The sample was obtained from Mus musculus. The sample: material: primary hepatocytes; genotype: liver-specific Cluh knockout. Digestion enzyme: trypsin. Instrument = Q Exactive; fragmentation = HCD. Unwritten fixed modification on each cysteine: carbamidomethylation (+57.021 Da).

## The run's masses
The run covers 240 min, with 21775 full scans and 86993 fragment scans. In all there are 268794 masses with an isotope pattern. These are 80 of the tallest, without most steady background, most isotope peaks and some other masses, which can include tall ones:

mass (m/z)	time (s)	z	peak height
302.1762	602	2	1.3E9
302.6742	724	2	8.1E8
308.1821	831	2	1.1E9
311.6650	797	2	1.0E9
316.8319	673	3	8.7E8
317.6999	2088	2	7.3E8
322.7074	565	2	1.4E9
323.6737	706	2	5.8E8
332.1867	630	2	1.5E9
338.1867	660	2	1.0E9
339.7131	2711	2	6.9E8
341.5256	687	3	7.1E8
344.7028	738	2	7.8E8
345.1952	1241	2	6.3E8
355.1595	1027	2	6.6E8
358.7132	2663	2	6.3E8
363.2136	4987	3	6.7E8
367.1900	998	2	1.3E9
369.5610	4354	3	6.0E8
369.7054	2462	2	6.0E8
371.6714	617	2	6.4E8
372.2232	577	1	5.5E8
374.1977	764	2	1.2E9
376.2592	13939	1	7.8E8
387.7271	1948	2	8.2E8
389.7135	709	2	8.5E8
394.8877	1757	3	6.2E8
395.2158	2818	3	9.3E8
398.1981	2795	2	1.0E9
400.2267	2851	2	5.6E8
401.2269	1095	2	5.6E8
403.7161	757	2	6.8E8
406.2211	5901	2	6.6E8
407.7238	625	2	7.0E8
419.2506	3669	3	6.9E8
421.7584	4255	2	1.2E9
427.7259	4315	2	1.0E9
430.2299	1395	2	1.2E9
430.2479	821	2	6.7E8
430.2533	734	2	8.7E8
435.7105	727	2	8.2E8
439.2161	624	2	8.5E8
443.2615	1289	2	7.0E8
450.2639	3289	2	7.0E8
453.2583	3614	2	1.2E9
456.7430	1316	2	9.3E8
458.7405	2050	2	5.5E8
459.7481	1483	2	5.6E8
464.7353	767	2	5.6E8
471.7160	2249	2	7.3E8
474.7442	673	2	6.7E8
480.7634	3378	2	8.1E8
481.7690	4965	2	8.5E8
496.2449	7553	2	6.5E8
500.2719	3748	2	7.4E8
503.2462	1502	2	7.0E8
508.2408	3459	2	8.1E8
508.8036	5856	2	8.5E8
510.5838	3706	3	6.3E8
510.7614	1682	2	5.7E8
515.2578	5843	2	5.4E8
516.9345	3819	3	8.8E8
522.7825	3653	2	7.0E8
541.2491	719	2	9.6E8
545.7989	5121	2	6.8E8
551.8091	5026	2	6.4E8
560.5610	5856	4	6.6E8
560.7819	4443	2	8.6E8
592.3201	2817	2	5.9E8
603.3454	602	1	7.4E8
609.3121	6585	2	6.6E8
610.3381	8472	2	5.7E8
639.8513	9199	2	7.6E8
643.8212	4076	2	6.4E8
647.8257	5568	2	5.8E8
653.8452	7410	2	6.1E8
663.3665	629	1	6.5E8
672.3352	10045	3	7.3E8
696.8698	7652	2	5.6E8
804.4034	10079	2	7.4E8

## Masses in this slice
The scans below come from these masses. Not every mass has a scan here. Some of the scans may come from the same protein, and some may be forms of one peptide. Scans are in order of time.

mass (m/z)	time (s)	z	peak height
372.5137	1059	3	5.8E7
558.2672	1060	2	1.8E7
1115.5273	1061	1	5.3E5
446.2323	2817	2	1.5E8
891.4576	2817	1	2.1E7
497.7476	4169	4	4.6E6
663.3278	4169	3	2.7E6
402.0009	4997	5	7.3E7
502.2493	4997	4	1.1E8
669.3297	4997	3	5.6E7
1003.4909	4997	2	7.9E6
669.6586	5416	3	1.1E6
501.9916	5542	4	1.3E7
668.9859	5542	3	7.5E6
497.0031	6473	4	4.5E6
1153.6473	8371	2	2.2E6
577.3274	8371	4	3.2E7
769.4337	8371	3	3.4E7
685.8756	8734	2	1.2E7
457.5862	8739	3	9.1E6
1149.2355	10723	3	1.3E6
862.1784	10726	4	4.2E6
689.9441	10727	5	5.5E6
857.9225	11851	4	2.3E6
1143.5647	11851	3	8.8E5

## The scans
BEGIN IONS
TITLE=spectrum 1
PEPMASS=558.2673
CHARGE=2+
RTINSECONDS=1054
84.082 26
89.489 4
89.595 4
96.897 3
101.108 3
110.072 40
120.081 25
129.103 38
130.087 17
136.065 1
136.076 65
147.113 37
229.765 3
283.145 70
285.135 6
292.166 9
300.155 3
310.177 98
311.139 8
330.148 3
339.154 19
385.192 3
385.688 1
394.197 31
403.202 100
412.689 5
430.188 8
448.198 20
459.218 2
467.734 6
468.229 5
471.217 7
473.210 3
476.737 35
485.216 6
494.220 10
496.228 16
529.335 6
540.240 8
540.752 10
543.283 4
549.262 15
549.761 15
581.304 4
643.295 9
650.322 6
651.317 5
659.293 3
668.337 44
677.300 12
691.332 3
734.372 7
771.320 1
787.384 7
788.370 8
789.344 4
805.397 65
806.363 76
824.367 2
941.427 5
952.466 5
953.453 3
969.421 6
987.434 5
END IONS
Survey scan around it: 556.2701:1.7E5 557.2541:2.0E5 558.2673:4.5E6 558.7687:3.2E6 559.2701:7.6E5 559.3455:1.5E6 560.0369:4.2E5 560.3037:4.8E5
Peak labels: 403.202 [y(6)++] | 310.177 [y(2)+] | 806.363 [b(6)+] | 283.145 [a(2)+] | 136.076 [Y immonium] | 805.397 [y(6)+] | 668.337 [y(5)+] | 110.072 [H immonium] | 129.103 [y(1)-H2O+] | 147.113 [y(1)+] | 476.737 [y(7)++] | 394.197 [y(6)-H2O++] | 84.082 [K-NH3 immonium] | 120.081 [F immonium] | 448.198 [b(3)+] | 130.087 [y(1)-NH3+] | 496.228 [int. HSRD] | 549.761 [precursor-H2O++ iso1] | 549.262 [precursor-H2O++] | 292.166 [y(2)-H2O+] | 311.139 [b(2)+] | 788.370 [y(6)-NH3+] | 430.188 [b(3)-H2O+] | 787.384 [y(6)-H2O+] | 485.216 [b(7)++] | 650.322 [y(5)-H2O+] | 285.135 [int. FH] | 969.421 [b(7)+] | 467.734 [y(7)-H2O++] | 952.466 [y(7)+] | 651.317 [y(5)-NH3+] | 941.427 [a(7)+] | 581.304 [y(4)+] | 101.108 [K immonium] | 691.332 [b(5)+]
Candidates:
#1 YFHSRDYK: near certain, 99%
Protein: Flavin-containing monooxygenase 5 (Fmo5, P97872)

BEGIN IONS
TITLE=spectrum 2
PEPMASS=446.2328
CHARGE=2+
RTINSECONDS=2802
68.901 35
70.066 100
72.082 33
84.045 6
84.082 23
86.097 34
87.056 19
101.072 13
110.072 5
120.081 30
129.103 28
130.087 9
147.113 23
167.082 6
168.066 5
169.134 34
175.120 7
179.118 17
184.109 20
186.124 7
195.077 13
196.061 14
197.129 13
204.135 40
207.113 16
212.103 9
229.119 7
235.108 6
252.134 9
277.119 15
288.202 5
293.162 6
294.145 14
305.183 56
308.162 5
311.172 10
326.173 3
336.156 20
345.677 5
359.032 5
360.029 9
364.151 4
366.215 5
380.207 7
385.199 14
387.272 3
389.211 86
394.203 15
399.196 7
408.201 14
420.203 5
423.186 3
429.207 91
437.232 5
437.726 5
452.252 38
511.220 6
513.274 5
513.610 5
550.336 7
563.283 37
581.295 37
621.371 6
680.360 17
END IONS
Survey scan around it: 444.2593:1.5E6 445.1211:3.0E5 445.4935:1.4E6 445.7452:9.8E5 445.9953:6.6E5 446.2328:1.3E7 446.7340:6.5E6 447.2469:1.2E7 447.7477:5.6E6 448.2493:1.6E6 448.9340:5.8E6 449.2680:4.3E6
Peak labels: 70.066 [P immonium] | 389.211 [y(7)++] | 305.183 [y(3)+] | 204.135 [y(2)+] | 452.252 [y(4)+] | 563.283 [y(5)-H2O+] | 581.295 [y(5)+] | 169.134 [int. PV-CO] | 72.082 [V immonium] | 120.081 [F immonium] | 129.103 [y(1)-H2O+] | 147.113 [y(1)+] | 84.082 [K-NH3 immonium] | 184.109 [a(2)+] | 87.056 [a(1)+] | 680.360 [y(6)+] | 277.119 [int. EF] | 294.145 [b(3)-NH3+] | 197.129 [int. PV] | 195.077 [b(2)-NH3+] | 311.172 [b(3)+] | 130.087 [y(1)-NH3+] | 212.103 [b(2)+] | 186.124 [y(2)-H2O+] | 380.207 [y(7)-H2O++] | 229.119 [int. VE] | 84.045 [E-H2O immonium] | 293.162 [b(3)-H2O+] | 308.162 [int. PVE-H2O] | 437.232 [precursor-H2O++] | 326.173 [int. PVE] | 423.186 [b(4)-NH3+]
Candidates:
#1 NPVEFTGK: near certain, 99%
Protein: Flavin-containing monooxygenase 5 (Fmo5, P97872)

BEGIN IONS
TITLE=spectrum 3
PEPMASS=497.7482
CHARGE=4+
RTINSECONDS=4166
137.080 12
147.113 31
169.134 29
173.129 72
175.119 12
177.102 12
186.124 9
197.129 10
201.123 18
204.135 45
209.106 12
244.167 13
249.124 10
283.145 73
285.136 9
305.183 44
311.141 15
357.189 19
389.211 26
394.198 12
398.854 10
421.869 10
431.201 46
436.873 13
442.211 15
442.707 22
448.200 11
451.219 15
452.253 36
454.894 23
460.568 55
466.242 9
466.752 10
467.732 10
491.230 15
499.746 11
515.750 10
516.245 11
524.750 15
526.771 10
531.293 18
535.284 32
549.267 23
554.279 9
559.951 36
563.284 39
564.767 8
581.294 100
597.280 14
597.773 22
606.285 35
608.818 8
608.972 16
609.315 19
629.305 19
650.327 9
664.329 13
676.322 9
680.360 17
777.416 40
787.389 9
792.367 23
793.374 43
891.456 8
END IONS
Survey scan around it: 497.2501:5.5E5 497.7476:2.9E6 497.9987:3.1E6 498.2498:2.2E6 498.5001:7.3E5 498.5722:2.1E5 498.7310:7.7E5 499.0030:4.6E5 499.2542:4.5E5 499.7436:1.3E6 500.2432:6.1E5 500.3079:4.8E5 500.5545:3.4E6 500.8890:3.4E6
Compared with scan 1, the neutral mass is about 872.44 Da heavier. The peaks in common include scan 1's b(2)+, b(3)+ and y(1)+.
Peak labels: 581.294 [y(5)+] | 283.145 [a(2)+] | 204.135 [y(2)+] | 305.183 [y(3)+] | 777.416 [y(7)+] | 563.284 [y(5)-H2O+] | 452.253 [y(4)+] | 559.951 [y(14)+++] | 606.285 [b(9)++] | 147.113 [y(1)+] | 169.134 [int. PV-CO] | 389.211 [y(7)++] | 549.267 [b(8)++] | 597.773 [b(9)-NH3++] | 680.360 [y(6)+] | 608.972 [y(15)+++] | 311.141 [b(2)+] | 597.280 [b(9)-H2O++] | 436.873 [b(10)+++] | 448.200 [b(3)+] | 249.124 [int. FT] | 197.129 [int. PV] | 186.124 [y(2)-H2O+] | 285.136 [int. FH] | 891.456 [y(8)+]
Candidates:
#1 YFHSRDYKNPVEFTGK: near certain, 99%
Protein: Flavin-containing monooxygenase 5 (Fmo5, P97872)

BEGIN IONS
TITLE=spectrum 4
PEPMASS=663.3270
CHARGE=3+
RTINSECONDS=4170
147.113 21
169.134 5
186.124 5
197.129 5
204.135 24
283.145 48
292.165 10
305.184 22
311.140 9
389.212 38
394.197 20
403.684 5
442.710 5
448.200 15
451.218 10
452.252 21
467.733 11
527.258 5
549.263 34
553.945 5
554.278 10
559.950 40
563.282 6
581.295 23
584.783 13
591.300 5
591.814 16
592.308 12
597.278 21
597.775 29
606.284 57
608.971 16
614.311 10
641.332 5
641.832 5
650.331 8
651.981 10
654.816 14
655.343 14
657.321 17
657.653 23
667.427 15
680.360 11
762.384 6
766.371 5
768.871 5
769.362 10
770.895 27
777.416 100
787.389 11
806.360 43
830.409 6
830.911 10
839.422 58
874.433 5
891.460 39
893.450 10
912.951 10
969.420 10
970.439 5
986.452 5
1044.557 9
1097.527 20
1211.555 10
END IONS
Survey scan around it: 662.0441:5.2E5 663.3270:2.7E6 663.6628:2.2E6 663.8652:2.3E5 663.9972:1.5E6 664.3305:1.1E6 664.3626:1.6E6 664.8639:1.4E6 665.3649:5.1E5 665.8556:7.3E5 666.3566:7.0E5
Same neutral mass as scan 3, in a different charge state and at about the same time. Recurring here: that scan's y(4)+, y(5)+, y(6)+, y(7)+, y(7)++, y(8)+, y(14)+++ and y(15)+++.
Peak labels: 777.416 [y(7)+] | 839.422 [y(14)++] | 606.284 [b(9)++] | 283.145 [a(2)+] | 806.360 [b(6)+] | 559.950 [y(14)+++] | 891.460 [y(8)+] | 389.212 [y(7)++] | 549.263 [b(8)++] | 597.775 [b(9)-NH3++] | 770.895 [y(13)++] | 204.135 [y(2)+] | 581.295 [y(5)+] | 657.653 [precursor-NH3+++] | 305.184 [y(3)+] | 452.252 [y(4)+] | 597.278 [b(9)-H2O++] | 147.113 [y(1)+] | 1097.527 [b(8)+] | 657.321 [precursor-H2O+++] | 608.971 [y(15)+++] | 591.814 [y(10)++] | 448.200 [b(3)+] | 654.816 [b(10)++] | 680.360 [y(6)+] | 969.420 [b(7)+] | 1211.555 [b(9)+] | 912.951 [y(15)++] | 830.911 [y(14)-NH3++] | 292.165 [int. YK] | 311.140 [b(2)+] | 762.384 [y(13)-NH3++] | 563.282 [y(5)-H2O+] | 169.134 [int. PV-CO] | 874.433 [y(8)-NH3+] | 197.129 [int. PV] | 403.684 [b(6)++] | 768.871 [b(12)++] | 186.124 [y(2)-H2O+]
Candidates:
#1 YFHSRDYKNPVEFTGK: near certain, 99%
Protein: Flavin-containing monooxygenase 5 (Fmo5, P97872)

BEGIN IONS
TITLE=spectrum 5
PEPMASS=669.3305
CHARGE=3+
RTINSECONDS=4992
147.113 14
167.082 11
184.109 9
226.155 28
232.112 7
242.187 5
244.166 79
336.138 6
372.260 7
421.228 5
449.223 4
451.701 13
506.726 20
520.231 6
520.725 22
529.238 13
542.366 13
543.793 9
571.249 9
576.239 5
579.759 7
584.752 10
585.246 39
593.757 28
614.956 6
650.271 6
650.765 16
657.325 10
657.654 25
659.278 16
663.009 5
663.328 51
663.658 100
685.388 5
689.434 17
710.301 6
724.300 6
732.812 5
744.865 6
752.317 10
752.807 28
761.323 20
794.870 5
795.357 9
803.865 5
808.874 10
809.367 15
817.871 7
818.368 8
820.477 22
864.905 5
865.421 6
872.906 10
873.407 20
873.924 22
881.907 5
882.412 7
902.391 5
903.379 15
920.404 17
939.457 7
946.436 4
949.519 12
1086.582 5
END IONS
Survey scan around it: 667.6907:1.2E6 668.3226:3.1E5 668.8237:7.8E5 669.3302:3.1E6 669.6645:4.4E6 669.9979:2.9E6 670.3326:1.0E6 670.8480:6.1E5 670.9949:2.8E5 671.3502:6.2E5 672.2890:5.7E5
Peak labels: 663.658 [precursor-NH3+++] | 244.166 [y(2)+] | 663.328 [precursor-H2O+++] | 585.246 [b(9)-NH3++] | 226.155 [y(2)-H2O+] | 593.757 [b(9)++] | 752.807 [b(12)-NH3++] | 820.477 [y(7)+] | 520.725 [b(8)-NH3++] | 873.407 [b(14)-NH3++] | 761.323 [b(12)++] | 689.434 [y(6)+] | 920.404 [b(7)+] | 659.278 [b(10)++] | 650.765 [b(10)-NH3++] | 903.379 [b(7)-NH3+] | 147.113 [y(1)+] | 529.238 [b(8)++] | 542.366 [y(5)+] | 451.701 [b(7)-H2O++] | 949.519 [y(8)+] | 584.752 [b(9)-H2O++] | 872.906 [b(14)-H2O++] | 752.317 [b(12)-H2O++] | 543.793 [y(9)++] | 818.368 [b(13)++ iso1] | 372.260 [y(3)+] | 939.457 [y(15)++] | 232.112 [a(2)+] | 882.412 [b(14)++ iso1] | 817.871 [b(13)++] | 724.300 [b(11)-NH3++] | 520.231 [b(8)-H2O++] | 650.271 [b(10)-H2O++] | 336.138 [int. MFG] | 865.421 [y(14)-NH3++] | 242.187 [int. LK] | 881.907 [b(14)++] | 732.812 [b(11)++] | 1086.582 [y(9)+] | 902.391 [b(7)-H2O+] | 449.223 [int. MFGL]
Candidates:
#1 QMNQRFDHEMFGLKPK: near certain, 99%
Protein: Flavin-containing monooxygenase 5 (Fmo5, P97872)

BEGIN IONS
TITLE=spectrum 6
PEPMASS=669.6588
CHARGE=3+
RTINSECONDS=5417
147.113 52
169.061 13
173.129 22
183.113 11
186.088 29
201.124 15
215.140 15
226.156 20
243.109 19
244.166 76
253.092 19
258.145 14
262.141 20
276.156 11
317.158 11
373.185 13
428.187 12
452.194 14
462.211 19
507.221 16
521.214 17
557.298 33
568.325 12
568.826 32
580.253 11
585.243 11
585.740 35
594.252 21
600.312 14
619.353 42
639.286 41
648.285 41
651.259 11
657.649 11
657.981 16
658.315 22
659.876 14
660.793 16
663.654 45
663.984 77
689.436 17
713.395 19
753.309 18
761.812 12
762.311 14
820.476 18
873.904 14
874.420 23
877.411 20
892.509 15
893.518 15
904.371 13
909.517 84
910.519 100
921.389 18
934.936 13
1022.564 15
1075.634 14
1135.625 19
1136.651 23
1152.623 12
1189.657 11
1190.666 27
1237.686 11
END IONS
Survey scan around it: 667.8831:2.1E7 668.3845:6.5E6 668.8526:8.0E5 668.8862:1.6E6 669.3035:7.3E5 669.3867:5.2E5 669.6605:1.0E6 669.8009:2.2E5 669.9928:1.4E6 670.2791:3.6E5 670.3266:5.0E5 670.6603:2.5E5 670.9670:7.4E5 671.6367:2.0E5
Peak labels: 663.984 [precursor-NH3+++] | 244.166 [y(2)+] | 147.113 [y(1)+] | 663.654 [precursor-H2O+++] | 585.740 [b(9)-NH3++] | 594.252 [b(9)++] | 226.156 [y(2)-H2O+] | 921.389 [b(7)+] | 820.476 [y(7)+] | 689.436 [y(6)+] | 521.214 [b(8)-NH3++] | 762.311 [b(12)++ iso1] | 452.194 [b(7)-H2O++] | 904.371 [b(7)-NH3+] | 761.812 [b(12)++] | 651.259 [b(10)-NH3++] | 585.243 [b(9)-H2O++]
Candidates:
#1 QMNQ(+0.98)RFDHEMFGLKPK: toss-up, 50%
#2 QMN(+0.98)QRFDHEMFGLKPK: long shot, 30%
The peaks do not settle the modification site.
Protein: Flavin-containing monooxygenase 5 (Fmo5, P97872), if the peptide is right

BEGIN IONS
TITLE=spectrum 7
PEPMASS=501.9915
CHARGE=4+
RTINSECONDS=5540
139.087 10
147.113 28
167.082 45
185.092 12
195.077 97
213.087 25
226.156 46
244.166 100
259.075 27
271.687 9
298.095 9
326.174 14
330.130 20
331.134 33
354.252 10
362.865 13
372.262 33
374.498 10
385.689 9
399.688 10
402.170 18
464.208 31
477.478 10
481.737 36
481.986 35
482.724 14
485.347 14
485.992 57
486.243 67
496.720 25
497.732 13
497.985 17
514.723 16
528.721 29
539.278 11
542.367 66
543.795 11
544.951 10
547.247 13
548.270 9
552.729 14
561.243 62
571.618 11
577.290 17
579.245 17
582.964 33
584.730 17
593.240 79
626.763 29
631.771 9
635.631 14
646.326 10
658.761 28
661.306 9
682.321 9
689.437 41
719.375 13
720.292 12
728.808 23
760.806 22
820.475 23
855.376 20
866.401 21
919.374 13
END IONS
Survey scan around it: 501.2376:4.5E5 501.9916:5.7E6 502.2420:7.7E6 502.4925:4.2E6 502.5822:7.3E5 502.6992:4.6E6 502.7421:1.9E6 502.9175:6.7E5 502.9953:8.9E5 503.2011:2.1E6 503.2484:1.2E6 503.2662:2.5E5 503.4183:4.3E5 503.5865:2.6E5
Against scan 5, the neutral mass is about 1.03 Da lighter. The peaks in common include scan 5's y(1)+, y(2)+, y(3)+, y(5)+, y(6)+, y(7)+ and y(9)++. Shifted by that mass, divided by the ion's charge: that scan's b(7)+ to 919.374, b(8)++ to 528.721, b(9)++ to 593.240, b(10)++ to 658.761, b(12)++ to 760.806.
Peak labels: 244.166 [y(2)+] | 195.077 [b(2)-CH4SO+] | 593.240 [b(9)++] | 486.243 [precursor-CH4SO++++ iso1] | 542.367 [y(5)+] | 485.992 [precursor-CH4SO++++] | 226.156 [y(2)-H2O+] | 689.437 [y(6)+] | 582.964 [y(14)+++] | 372.262 [y(3)+] | 528.721 [b(8)++] | 147.113 [y(1)+] | 658.761 [b(10)++] | 259.075 [b(2)+] | 820.475 [y(7)+] | 760.806 [b(12)++] | 855.376 [b(7)-CH4SO+] | 584.730 [b(9)-NH3++] | 497.985 [precursor-NH3++++ iso1] | 485.347 [y(4)+] | 362.865 [y(9)+++] | 497.732 [precursor-NH3++++] | 919.374 [b(7)+] | 543.795 [y(9)++] | 354.252 [y(3)-H2O+] | 544.951 [y(13)+++] | 271.687 [y(5)++]
Candidates:
#1 (-17.03)-QM(+15.99)NQRFDHEMFGLKPK: near certain, 99%
Protein: Flavin-containing monooxygenase 5 (Fmo5, P97872)

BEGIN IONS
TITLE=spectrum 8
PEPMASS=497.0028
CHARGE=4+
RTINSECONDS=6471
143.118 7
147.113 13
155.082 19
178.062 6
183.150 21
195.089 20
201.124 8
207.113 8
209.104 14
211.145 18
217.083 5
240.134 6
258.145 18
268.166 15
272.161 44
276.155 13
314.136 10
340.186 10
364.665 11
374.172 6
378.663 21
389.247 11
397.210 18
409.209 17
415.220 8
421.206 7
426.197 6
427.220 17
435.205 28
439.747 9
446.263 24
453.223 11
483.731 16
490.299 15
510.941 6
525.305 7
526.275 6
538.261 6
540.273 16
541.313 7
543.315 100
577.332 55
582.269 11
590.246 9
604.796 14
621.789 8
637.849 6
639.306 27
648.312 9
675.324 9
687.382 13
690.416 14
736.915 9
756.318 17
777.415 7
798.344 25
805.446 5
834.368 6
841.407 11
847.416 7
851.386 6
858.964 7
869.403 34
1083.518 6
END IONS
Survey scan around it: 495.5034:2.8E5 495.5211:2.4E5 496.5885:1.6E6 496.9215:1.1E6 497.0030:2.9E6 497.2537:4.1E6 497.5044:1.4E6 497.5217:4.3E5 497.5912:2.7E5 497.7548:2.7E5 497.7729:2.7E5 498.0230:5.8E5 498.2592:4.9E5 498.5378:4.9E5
Peak labels: 543.315 [y(5)+] | 272.161 [y(5)++] | 869.403 [b(8)+] | 435.205 [b(8)++] | 639.306 [b(12)-H2O++] | 446.263 [y(4)+] | 183.150 [int. LP-CO] | 378.663 [b(7)++] | 195.089 [b(2)+] | 155.082 [int. PG] | 397.210 [int. PGIE] | 211.145 [int. LP] | 258.145 [y(2)-H2O+] | 427.220 [int. PLES] | 756.318 [b(7)+] | 540.273 [b(10)++] | 483.731 [b(9)++] | 268.166 [int. PGI] | 604.796 [b(11)++] | 209.104 [int. AH] | 147.113 [y(1)+] | 276.155 [y(2)+] | 841.407 [a(8)+] | 340.186 [int. PLE] | 314.136 [b(3)-H2O+] | 648.312 [b(12)++] | 777.415 [y(7)+] | 525.305 [y(5)-H2O+] | 851.386 [b(8)-H2O+] | 426.197 [b(8)-H2O++] | 217.083 [int. TD]
Candidates:
#1 GHHTDAHLPLESFPGIEK: near certain, 99%
Protein: Flavin-containing monooxygenase 5 (Fmo5, P97872)

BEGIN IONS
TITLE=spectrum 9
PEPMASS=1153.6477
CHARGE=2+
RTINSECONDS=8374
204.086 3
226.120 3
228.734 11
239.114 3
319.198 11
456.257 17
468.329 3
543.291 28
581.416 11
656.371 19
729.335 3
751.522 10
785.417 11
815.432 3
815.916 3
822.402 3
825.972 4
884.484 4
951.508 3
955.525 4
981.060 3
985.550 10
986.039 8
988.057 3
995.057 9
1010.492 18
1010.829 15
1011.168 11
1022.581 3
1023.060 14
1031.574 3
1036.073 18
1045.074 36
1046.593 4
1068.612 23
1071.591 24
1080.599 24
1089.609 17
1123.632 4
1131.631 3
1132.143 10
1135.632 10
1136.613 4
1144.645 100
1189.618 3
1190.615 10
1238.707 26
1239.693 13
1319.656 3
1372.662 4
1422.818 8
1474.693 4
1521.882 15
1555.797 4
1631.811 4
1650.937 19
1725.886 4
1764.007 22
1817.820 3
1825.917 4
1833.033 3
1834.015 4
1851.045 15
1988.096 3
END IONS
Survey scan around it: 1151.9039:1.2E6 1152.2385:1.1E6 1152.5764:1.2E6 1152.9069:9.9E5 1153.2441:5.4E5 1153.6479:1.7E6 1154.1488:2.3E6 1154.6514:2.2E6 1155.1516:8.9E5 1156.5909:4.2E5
Peak labels: 1144.645 [precursor-H2O++] | 1045.074 [b(21)++] | 543.291 [y(5)+] | 1238.707 [b(13)+] | 1071.591 [b(22)-H2O++] | 1080.599 [b(22)++] | 1068.612 [y(10)+] | 1764.007 [b(18)+] | 1650.937 [b(17)+] | 656.371 [y(6)+] | 1036.073 [b(21)-H2O++] | 456.257 [y(4)+] | 1851.045 [b(19)+] | 1521.882 [b(16)+] | 785.417 [y(7)+] | 319.198 [y(3)+] | 581.416 [b(5)+] | 985.550 [b(20)-H2O++] | 751.522 [b(7)+] | 1422.818 [b(15)+] | 986.039 [b(20)-NH3++] | 1834.015 [b(19)-NH3+] | 955.525 [y(9)+] | 1555.797 [y(16)+] | 884.484 [y(8)+] | 1725.886 [y(18)+] | 825.972 [b(17)++] | 1833.033 [b(19)-H2O+] | 1988.096 [b(20)+] | 468.329 [b(4)+] | 239.114 [int. HT]
Candidates:
#1 RVIVIGIGNSGGDLAVEISHTAK: near certain, 99%
Protein: Flavin-containing monooxygenase 5 (Fmo5, P97872)

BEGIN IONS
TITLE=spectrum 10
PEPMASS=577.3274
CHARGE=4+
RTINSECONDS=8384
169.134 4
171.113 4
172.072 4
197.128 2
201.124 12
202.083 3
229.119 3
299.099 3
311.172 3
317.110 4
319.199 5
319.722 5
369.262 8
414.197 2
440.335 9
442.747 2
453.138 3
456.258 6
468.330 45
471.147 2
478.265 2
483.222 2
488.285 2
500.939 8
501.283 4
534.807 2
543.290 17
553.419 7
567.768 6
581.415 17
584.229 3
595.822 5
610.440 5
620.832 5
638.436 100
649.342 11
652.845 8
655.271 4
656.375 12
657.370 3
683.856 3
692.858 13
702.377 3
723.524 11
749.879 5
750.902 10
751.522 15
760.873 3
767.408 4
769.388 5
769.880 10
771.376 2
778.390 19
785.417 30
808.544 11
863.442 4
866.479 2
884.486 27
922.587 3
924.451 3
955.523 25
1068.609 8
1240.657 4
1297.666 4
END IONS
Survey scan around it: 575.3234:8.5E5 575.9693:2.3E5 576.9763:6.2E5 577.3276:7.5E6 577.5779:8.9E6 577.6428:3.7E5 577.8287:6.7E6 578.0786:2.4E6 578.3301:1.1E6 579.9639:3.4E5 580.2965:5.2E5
The same neutral mass as scan 9, in a different charge state and at about the same time. Recurring here: that scan's y(3)+, y(4)+, y(5)+, y(6)+, y(7)+, y(8)+, y(9)+ and y(10)+.
Peak labels: 638.436 [b(6)+] | 468.330 [b(4)+] | 785.417 [y(7)+] | 884.486 [y(8)+] | 955.523 [y(9)+] | 778.390 [y(16)++] | 543.290 [y(5)+] | 581.415 [b(5)+] | 751.522 [b(7)+] | 692.858 [y(14)++] | 201.124 [y(2)-NH3+] | 656.375 [y(6)+] | 649.342 [y(13)++] | 808.544 [b(8)+] | 723.524 [a(7)+] | 769.880 [y(16)-NH3++] | 440.335 [a(4)+] | 369.262 [b(3)+] | 1068.609 [y(10)+] | 553.419 [a(5)+] | 456.258 [y(4)+] | 319.722 [b(6)++] | 749.879 [y(15)++] | 319.199 [y(3)+] | 769.388 [y(16)-H2O++] | 610.440 [a(6)+] | 620.832 [y(12)++] | 317.110 [int. SGGD] | 767.408 [y(7)-H2O+] | 863.442 [y(18)++] | 172.072 [int. GN] | 1297.666 [y(13)+] | 171.113 [int. IG] | 1240.657 [y(12)+] | 683.856 [y(14)-H2O++] | 229.119 [int. DL] | 202.083 [int. NS] | 922.587 [b(9)+] | 534.807 [y(10)++] | 442.747 [y(8)++] | 478.265 [y(9)++] | 866.479 [y(8)-H2O+]
Candidates:
#1 RVIVIGIGNSGGDLAVEISHTAK: near certain, 99%
Protein: Flavin-containing monooxygenase 5 (Fmo5, P97872)

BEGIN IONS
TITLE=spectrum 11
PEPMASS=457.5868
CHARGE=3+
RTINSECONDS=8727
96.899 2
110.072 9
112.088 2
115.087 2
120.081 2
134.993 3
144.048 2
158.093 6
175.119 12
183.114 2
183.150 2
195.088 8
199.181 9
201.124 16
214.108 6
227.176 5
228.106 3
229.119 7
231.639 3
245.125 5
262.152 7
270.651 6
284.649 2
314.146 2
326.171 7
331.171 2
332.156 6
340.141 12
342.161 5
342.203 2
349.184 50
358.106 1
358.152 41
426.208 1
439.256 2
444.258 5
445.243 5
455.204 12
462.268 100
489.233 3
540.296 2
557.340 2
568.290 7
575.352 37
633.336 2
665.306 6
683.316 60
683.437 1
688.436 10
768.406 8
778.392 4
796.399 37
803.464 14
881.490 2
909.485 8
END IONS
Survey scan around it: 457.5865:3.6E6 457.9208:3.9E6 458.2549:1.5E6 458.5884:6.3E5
Peak labels: 462.268 [y(4)+] | 683.316 [b(6)+] | 349.184 [y(3)+] | 358.152 [b(3)+] | 575.352 [y(5)+] | 796.399 [b(7)+] | 201.124 [int. LS] | 803.464 [y(7)+] | 175.119 [y(1)+] | 455.204 [b(4)+] | 340.141 [b(3)-H2O+] | 688.436 [y(6)+] | 199.181 [int. LL-CO] | 110.072 [H immonium] | 909.485 [b(8)+] | 768.406 [a(7)+] | 195.088 [b(2)+] | 262.152 [y(2)+] | 229.119 [int. ID] | 568.290 [b(5)+] | 326.171 [int. PID] | 665.306 [b(6)-H2O+] | 332.156 [y(3)-NH3+] | 158.093 [y(1)-NH3+] | 342.161 [b(6)++] | 245.125 [y(2)-NH3+] | 227.176 [int. LL] | 444.258 [y(4)-H2O+] | 445.243 [y(4)-NH3+] | 778.392 [b(7)-H2O+] | 489.233 [int. YPID] | 231.639 [y(4)++] | 228.106 [b(4)++] | 557.340 [y(5)-H2O+] | 342.203 [int. IDL] | 331.171 [y(3)-H2O+] | 540.296 [a(5)+] | 439.256 [int. PIDL] | 881.490 [a(8)+] | 183.114 [int. LS-H2O] | 284.649 [b(5)++] | 112.088 [R-NH3 immonium]
Candidates:
#1 HGYPIDLLLSSR: near certain, 99%
Protein: Flavin-containing monooxygenase 5 (Fmo5, P97872)

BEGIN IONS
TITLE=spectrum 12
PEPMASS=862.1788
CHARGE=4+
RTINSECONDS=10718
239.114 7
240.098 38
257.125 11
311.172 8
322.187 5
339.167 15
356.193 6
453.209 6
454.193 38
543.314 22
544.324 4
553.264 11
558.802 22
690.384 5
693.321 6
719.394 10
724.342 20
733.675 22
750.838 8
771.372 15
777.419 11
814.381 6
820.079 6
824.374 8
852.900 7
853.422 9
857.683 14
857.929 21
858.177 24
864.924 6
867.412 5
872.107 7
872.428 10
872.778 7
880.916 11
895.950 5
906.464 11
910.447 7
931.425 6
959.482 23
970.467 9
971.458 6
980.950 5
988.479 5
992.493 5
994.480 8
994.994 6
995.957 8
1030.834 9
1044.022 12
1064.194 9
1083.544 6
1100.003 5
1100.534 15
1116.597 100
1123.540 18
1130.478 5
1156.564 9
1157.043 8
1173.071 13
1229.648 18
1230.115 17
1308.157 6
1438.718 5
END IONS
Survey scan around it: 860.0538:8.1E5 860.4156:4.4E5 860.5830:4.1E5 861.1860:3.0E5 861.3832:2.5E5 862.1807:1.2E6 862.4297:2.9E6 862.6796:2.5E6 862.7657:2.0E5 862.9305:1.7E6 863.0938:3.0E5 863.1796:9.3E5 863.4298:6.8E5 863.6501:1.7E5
Peak labels: 1116.597 [y(10)+] | 240.098 [b(2)-NH3+] | 454.193 [b(4)-NH3+] | 858.177 [precursor-NH3++++ iso1] | 959.482 [y(26)+++] | 543.314 [y(5)+] | 558.802 [y(10)++] | 857.929 [precursor-NH3++++] | 1123.540 [y(20)++] | 1100.534 [b(30)+++] | 339.167 [b(3)-NH3+] | 857.683 [precursor-H2O++++] | 1173.071 [y(21)++] | 257.125 [b(2)+] | 906.464 [y(8)+] | 553.264 [b(5)-NH3+] | 777.419 [y(7)+] | 719.394 [y(13)++] | 1156.564 [b(21)-H2O++] | 1030.834 [y(28)+++] | 970.467 [b(9)-H2O+] | 995.957 [b(18)-H2O++] | 1157.043 [b(21)-NH3++] | 239.114 [b(2)-H2O+] | 910.447 [y(25)+++] | 872.107 [y(24)+++] | 453.209 [b(4)-H2O+] | 820.079 [y(22)+++] | 356.193 [b(3)+] | 814.381 [b(7)-H2O+] | 971.458 [b(9)-NH3+] | 1083.544 [b(10)-H2O+] | 992.493 [y(27)+++] | 895.950 [y(16)++] | 1100.003 [b(20)-H2O++] | 322.187 [int. AHL] | 690.384 [y(6)+] | 988.479 [b(9)+] | 1438.718 [y(26)++]
Candidates:
#1 QQVDVFDGVLVCTGHHTDAHLPLESFPGIEK: near certain, 99%
Protein: Flavin-containing monooxygenase 5 (Fmo5, P97872)

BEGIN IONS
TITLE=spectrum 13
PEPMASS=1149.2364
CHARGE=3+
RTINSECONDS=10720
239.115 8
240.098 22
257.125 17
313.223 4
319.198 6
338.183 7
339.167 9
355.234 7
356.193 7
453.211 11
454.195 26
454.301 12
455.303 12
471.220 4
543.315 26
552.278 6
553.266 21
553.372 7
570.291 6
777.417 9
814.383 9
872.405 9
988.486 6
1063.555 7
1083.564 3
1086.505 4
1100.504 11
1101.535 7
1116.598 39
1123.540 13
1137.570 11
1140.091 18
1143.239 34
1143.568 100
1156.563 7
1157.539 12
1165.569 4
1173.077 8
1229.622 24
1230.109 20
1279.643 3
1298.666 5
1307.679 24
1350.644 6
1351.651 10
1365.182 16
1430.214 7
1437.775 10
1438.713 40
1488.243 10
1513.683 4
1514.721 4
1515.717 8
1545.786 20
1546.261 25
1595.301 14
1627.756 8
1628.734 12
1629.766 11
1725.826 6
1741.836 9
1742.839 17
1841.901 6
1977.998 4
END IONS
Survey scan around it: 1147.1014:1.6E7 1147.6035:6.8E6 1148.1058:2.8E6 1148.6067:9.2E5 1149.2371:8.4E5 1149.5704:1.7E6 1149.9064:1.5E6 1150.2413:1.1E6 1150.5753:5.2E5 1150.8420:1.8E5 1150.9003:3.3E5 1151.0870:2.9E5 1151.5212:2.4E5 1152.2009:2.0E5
Same neutral mass as scan 12, in a different charge state and at about the same time. Recurring here: that scan's b(3)+, b(9)+, y(5)+, y(7)+, y(10)+, y(20)++, y(21)++ and y(26)++.
Peak labels: 1143.568 [precursor-NH3+++] | 1438.713 [y(26)++] | 1116.598 [y(10)+] | 1143.239 [precursor-H2O+++] | 543.315 [y(5)+] | 454.195 [b(4)-NH3+] | 1307.679 [y(24)++] | 1229.622 [y(22)++] | 240.098 [b(2)-NH3+] | 553.266 [b(5)-NH3+] | 257.125 [b(2)+] | 1365.182 [y(25)++] | 1595.301 [y(29)++] | 1123.540 [y(20)++] | 1100.504 [b(20)-NH3++] | 453.211 [b(4)-H2O+] | 1488.243 [y(27)++] | 1437.775 [y(13)+] | 339.167 [b(3)-NH3+] | 814.383 [b(7)-H2O+] | 777.417 [y(7)+] | 1173.077 [y(21)++] | 239.115 [b(2)-H2O+] | 1156.563 [b(21)-H2O++] | 1430.214 [y(26)-NH3++] | 338.183 [b(3)-H2O+] | 356.193 [b(3)+] | 988.486 [b(9)+] | 552.278 [b(5)-H2O+] | 570.291 [b(5)+] | 1298.666 [y(24)-H2O++] | 1165.569 [b(21)++] | 471.220 [b(4)+] | 1083.564 [b(10)-H2O+]
Candidates:
#1 QQVDVFDGVLVCTGHHTDAHLPLESFPGIEK: very likely, 90%
Protein: Flavin-containing monooxygenase 5 (Fmo5, P97872)

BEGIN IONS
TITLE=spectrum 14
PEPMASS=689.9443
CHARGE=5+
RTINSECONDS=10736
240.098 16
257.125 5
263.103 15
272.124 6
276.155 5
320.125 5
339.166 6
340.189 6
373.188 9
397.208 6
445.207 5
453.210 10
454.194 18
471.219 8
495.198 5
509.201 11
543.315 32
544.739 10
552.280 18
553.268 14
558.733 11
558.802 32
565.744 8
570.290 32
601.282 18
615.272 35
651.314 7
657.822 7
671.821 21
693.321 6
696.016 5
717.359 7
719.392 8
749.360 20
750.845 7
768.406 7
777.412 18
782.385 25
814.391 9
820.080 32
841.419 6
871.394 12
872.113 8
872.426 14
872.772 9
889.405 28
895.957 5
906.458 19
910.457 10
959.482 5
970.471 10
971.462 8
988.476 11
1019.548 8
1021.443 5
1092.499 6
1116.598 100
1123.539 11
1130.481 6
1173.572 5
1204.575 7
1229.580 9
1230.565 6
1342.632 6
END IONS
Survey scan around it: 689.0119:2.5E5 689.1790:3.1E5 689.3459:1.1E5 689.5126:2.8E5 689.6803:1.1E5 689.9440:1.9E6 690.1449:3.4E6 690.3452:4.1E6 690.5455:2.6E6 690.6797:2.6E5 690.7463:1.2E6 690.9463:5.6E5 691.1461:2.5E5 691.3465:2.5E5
The same neutral mass as scan 12, in a different charge state and at about the same time. The peaks in common include that scan's y(10)++, y(13)++, y(16)++, y(20)++, y(22)+++, y(24)+++, y(25)+++ and y(26)+++.
Peak labels: 1116.598 [y(10)+] | 558.802 [y(10)++] | 570.290 [b(5)+] | 543.315 [y(5)+] | 820.080 [y(22)+++] | 889.405 [b(8)+] | 782.385 [y(21)+++] | 749.360 [y(20)+++] | 906.458 [y(8)+] | 454.194 [b(4)-NH3+] | 777.412 [y(7)+] | 552.280 [b(5)-H2O+] | 240.098 [b(2)-NH3+] | 263.103 [int. FD] | 553.268 [b(5)-NH3+] | 871.394 [b(8)-H2O+] | 988.476 [b(9)+] | 1123.539 [y(20)++] | 970.471 [b(9)-H2O+] | 910.457 [y(25)+++] | 453.210 [b(4)-H2O+] | 373.188 [int. LVC] | 1019.548 [y(9)+] | 872.113 [y(24)+++] | 719.392 [y(13)++] | 471.219 [b(4)+] | 717.359 [b(6)+] | 397.208 [int. PGIE] | 340.189 [int. PLE] | 339.166 [b(3)-NH3+] | 272.124 [int. DGV] | 276.155 [y(2)+] | 320.125 [int. FDG] | 895.957 [y(16)++] | 959.482 [y(26)+++] | 257.125 [b(2)+] | 696.016 [y(19)+++]
Candidates:
#1 QQVDVFDGVLVCTGHHTDAHLPLESFPGIEK: near certain, 99%
Protein: Flavin-containing monooxygenase 5 (Fmo5, P97872)

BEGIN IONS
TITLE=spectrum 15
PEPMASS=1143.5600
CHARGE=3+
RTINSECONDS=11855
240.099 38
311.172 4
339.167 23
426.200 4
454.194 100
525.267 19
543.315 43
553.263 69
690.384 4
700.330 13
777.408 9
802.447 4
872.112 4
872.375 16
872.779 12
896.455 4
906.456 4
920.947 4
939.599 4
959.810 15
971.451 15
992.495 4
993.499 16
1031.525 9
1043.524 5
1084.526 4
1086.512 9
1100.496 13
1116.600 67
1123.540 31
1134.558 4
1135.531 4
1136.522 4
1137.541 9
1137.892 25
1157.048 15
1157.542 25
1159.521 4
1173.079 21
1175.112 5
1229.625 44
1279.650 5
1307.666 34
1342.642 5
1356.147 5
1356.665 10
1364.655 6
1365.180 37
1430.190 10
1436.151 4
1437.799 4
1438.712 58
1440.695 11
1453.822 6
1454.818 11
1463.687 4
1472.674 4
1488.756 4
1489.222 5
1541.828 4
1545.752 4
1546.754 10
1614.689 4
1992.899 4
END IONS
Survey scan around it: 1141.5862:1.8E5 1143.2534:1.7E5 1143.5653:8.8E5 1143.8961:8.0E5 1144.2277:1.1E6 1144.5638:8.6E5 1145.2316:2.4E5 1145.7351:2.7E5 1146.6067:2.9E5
Against scan 14, this peptide measures about 17.03 Da lighter. Recurring here: that scan's y(5)+, y(7)+, y(8)+, y(10)+ and y(20)++. Shifted by that mass: that scan's b(2)+ to 240.099, b(4)+ to 454.194, b(5)+ to 553.263, b(6)+ to 700.330, b(8)+ to 872.375.
Peak labels: 454.194 [b(4)+] | 553.263 [b(5)+] | 1116.600 [y(10)+] | 1438.712 [y(26)++] | 1229.625 [y(22)++] | 543.315 [y(5)+] | 240.099 [b(2)+] | 1365.180 [y(25)++] | 1307.666 [y(24)++] | 1123.540 [y(20)++] | 1157.542 [b(21)++ iso1] | 1137.892 [precursor-NH3+++] | 339.167 [b(3)+] | 1173.079 [y(21)++] | 525.267 [a(5)+] | 872.375 [b(8)+] | 1157.048 [b(21)++] | 971.451 [b(9)+] | 700.330 [b(6)+] | 1100.496 [b(20)++] | 1430.190 [y(26)-NH3++] | 1356.665 [y(25)-NH3++] | 777.408 [y(7)+] | 1137.541 [precursor-H2O+++] | 1356.147 [y(25)-H2O++] | 1043.524 [y(19)++] | 690.384 [y(6)+] | 1084.526 [b(10)+] | 426.200 [a(4)+] | 1545.752 [y(28)++] | 311.172 [a(3)+] | 906.456 [y(8)+] | 1437.799 [y(13)+]
Candidates:
#1 (-17.03)-QQVDVFDGVLVCTGHHTDAHLPLESFPGIEK: near certain, 99%
Protein: Flavin-containing monooxygenase 5 (Fmo5, P97872)

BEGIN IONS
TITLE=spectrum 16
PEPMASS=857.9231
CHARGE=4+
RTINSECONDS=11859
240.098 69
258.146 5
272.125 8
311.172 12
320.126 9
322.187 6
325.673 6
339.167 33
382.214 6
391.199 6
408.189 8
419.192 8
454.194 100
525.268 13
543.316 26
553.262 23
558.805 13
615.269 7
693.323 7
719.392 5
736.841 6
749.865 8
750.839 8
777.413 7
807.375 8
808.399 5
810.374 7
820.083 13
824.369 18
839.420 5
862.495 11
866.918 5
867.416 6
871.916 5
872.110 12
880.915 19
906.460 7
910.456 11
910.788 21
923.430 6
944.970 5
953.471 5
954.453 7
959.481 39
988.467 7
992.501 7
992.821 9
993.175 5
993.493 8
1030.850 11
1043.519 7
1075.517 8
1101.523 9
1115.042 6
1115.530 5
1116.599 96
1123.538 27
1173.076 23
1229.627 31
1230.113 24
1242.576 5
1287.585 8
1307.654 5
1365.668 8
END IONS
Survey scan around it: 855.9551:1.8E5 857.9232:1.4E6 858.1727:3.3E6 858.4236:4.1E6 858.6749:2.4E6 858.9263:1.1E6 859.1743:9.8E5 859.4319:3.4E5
Same neutral mass as scan 15, at another charge and at about the same time. The peaks in common include scan 15's y(7)+, y(8)+, y(10)+, y(19)++, y(20)++, y(21)++, y(22)++ and y(24)++.
Peak labels: 454.194 [b(4)+] | 1116.599 [y(10)+] | 240.098 [b(2)+] | 959.481 [y(26)+++] | 339.167 [b(3)+] | 1229.627 [y(22)++] | 1123.538 [y(20)++] | 543.316 [y(5)+] | 553.262 [b(5)+] | 1173.076 [y(21)++] | 910.788 [y(25)+++ iso1] | 820.083 [y(22)+++] | 558.805 [y(10)++] | 525.268 [a(5)+] | 311.172 [a(3)+] | 872.110 [y(24)+++] | 1030.850 [y(28)+++] | 910.456 [y(25)+++] | 320.126 [int. FDG] | 272.125 [int. DGV] | 419.192 [int. VFDG] | 906.460 [y(8)+] | 1043.519 [y(19)++] | 777.413 [y(7)+] | 992.501 [y(27)+++] | 1115.042 [y(20)-NH3++] | 322.187 [int. AHL] | 1307.654 [y(24)++] | 258.146 [y(2)-H2O+] | 719.392 [y(13)++]
Candidates:
#1 (-17.03)-QQVDVFDGVLVCTGHHTDAHLPLESFPGIEK: near certain, 99%
Protein: Flavin-containing monooxygenase 5 (Fmo5, P97872)

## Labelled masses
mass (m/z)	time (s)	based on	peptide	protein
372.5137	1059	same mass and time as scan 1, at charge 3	YFHSRDYK	Fmo5
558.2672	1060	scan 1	YFHSRDYK	Fmo5
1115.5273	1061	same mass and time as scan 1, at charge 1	YFHSRDYK	Fmo5
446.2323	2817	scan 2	NPVEFTGK	Fmo5
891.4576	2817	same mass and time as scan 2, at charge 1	NPVEFTGK	Fmo5
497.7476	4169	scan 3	YFHSRDYKNPVEFTGK	Fmo5
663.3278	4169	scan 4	YFHSRDYKNPVEFTGK	Fmo5
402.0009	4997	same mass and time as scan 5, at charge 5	QMNQRFDHEMFGLKPK	Fmo5
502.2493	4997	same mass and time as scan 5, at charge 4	QMNQRFDHEMFGLKPK	Fmo5
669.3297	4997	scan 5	QMNQRFDHEMFGLKPK	Fmo5
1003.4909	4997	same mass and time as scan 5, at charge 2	QMNQRFDHEMFGLKPK	Fmo5
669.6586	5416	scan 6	QMNQ(+0.98)RFDHEMFGLKPK (only a guess)	Fmo5, if the peptide is right
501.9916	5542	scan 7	(-17.03)-QM(+15.99)NQRFDHEMFGLKPK	Fmo5
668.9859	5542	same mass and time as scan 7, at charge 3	(-17.03)-QM(+15.99)NQRFDHEMFGLKPK	Fmo5
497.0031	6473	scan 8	GHHTDAHLPLESFPGIEK	Fmo5
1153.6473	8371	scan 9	RVIVIGIGNSGGDLAVEISHTAK	Fmo5
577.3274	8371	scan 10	RVIVIGIGNSGGDLAVEISHTAK	Fmo5
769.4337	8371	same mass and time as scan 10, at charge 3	RVIVIGIGNSGGDLAVEISHTAK	Fmo5
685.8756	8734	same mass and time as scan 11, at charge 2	HGYPIDLLLSSR	Fmo5
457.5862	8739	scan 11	HGYPIDLLLSSR	Fmo5
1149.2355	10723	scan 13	QQVDVFDGVLVCTGHHTDAHLPLESFPGIEK	Fmo5
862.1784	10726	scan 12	QQVDVFDGVLVCTGHHTDAHLPLESFPGIEK	Fmo5
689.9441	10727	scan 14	QQVDVFDGVLVCTGHHTDAHLPLESFPGIEK	Fmo5
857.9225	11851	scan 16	(-17.03)-QQVDVFDGVLVCTGHHTDAHLPLESFPGIEK	Fmo5
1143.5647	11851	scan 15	(-17.03)-QQVDVFDGVLVCTGHHTDAHLPLESFPGIEK	Fmo5

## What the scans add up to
- Scans 1, 2, 3, 4, 5, 7, 8, 9, 10, 11, 12, 13, 14, 15 and 16: 8 peptides of Flavin-containing monooxygenase 5 (Fmo5, P97872). These scans cover residues 136-166, 171-209, 228-239 and 260-275 of its 533 residues. Scan 6 may belong here too.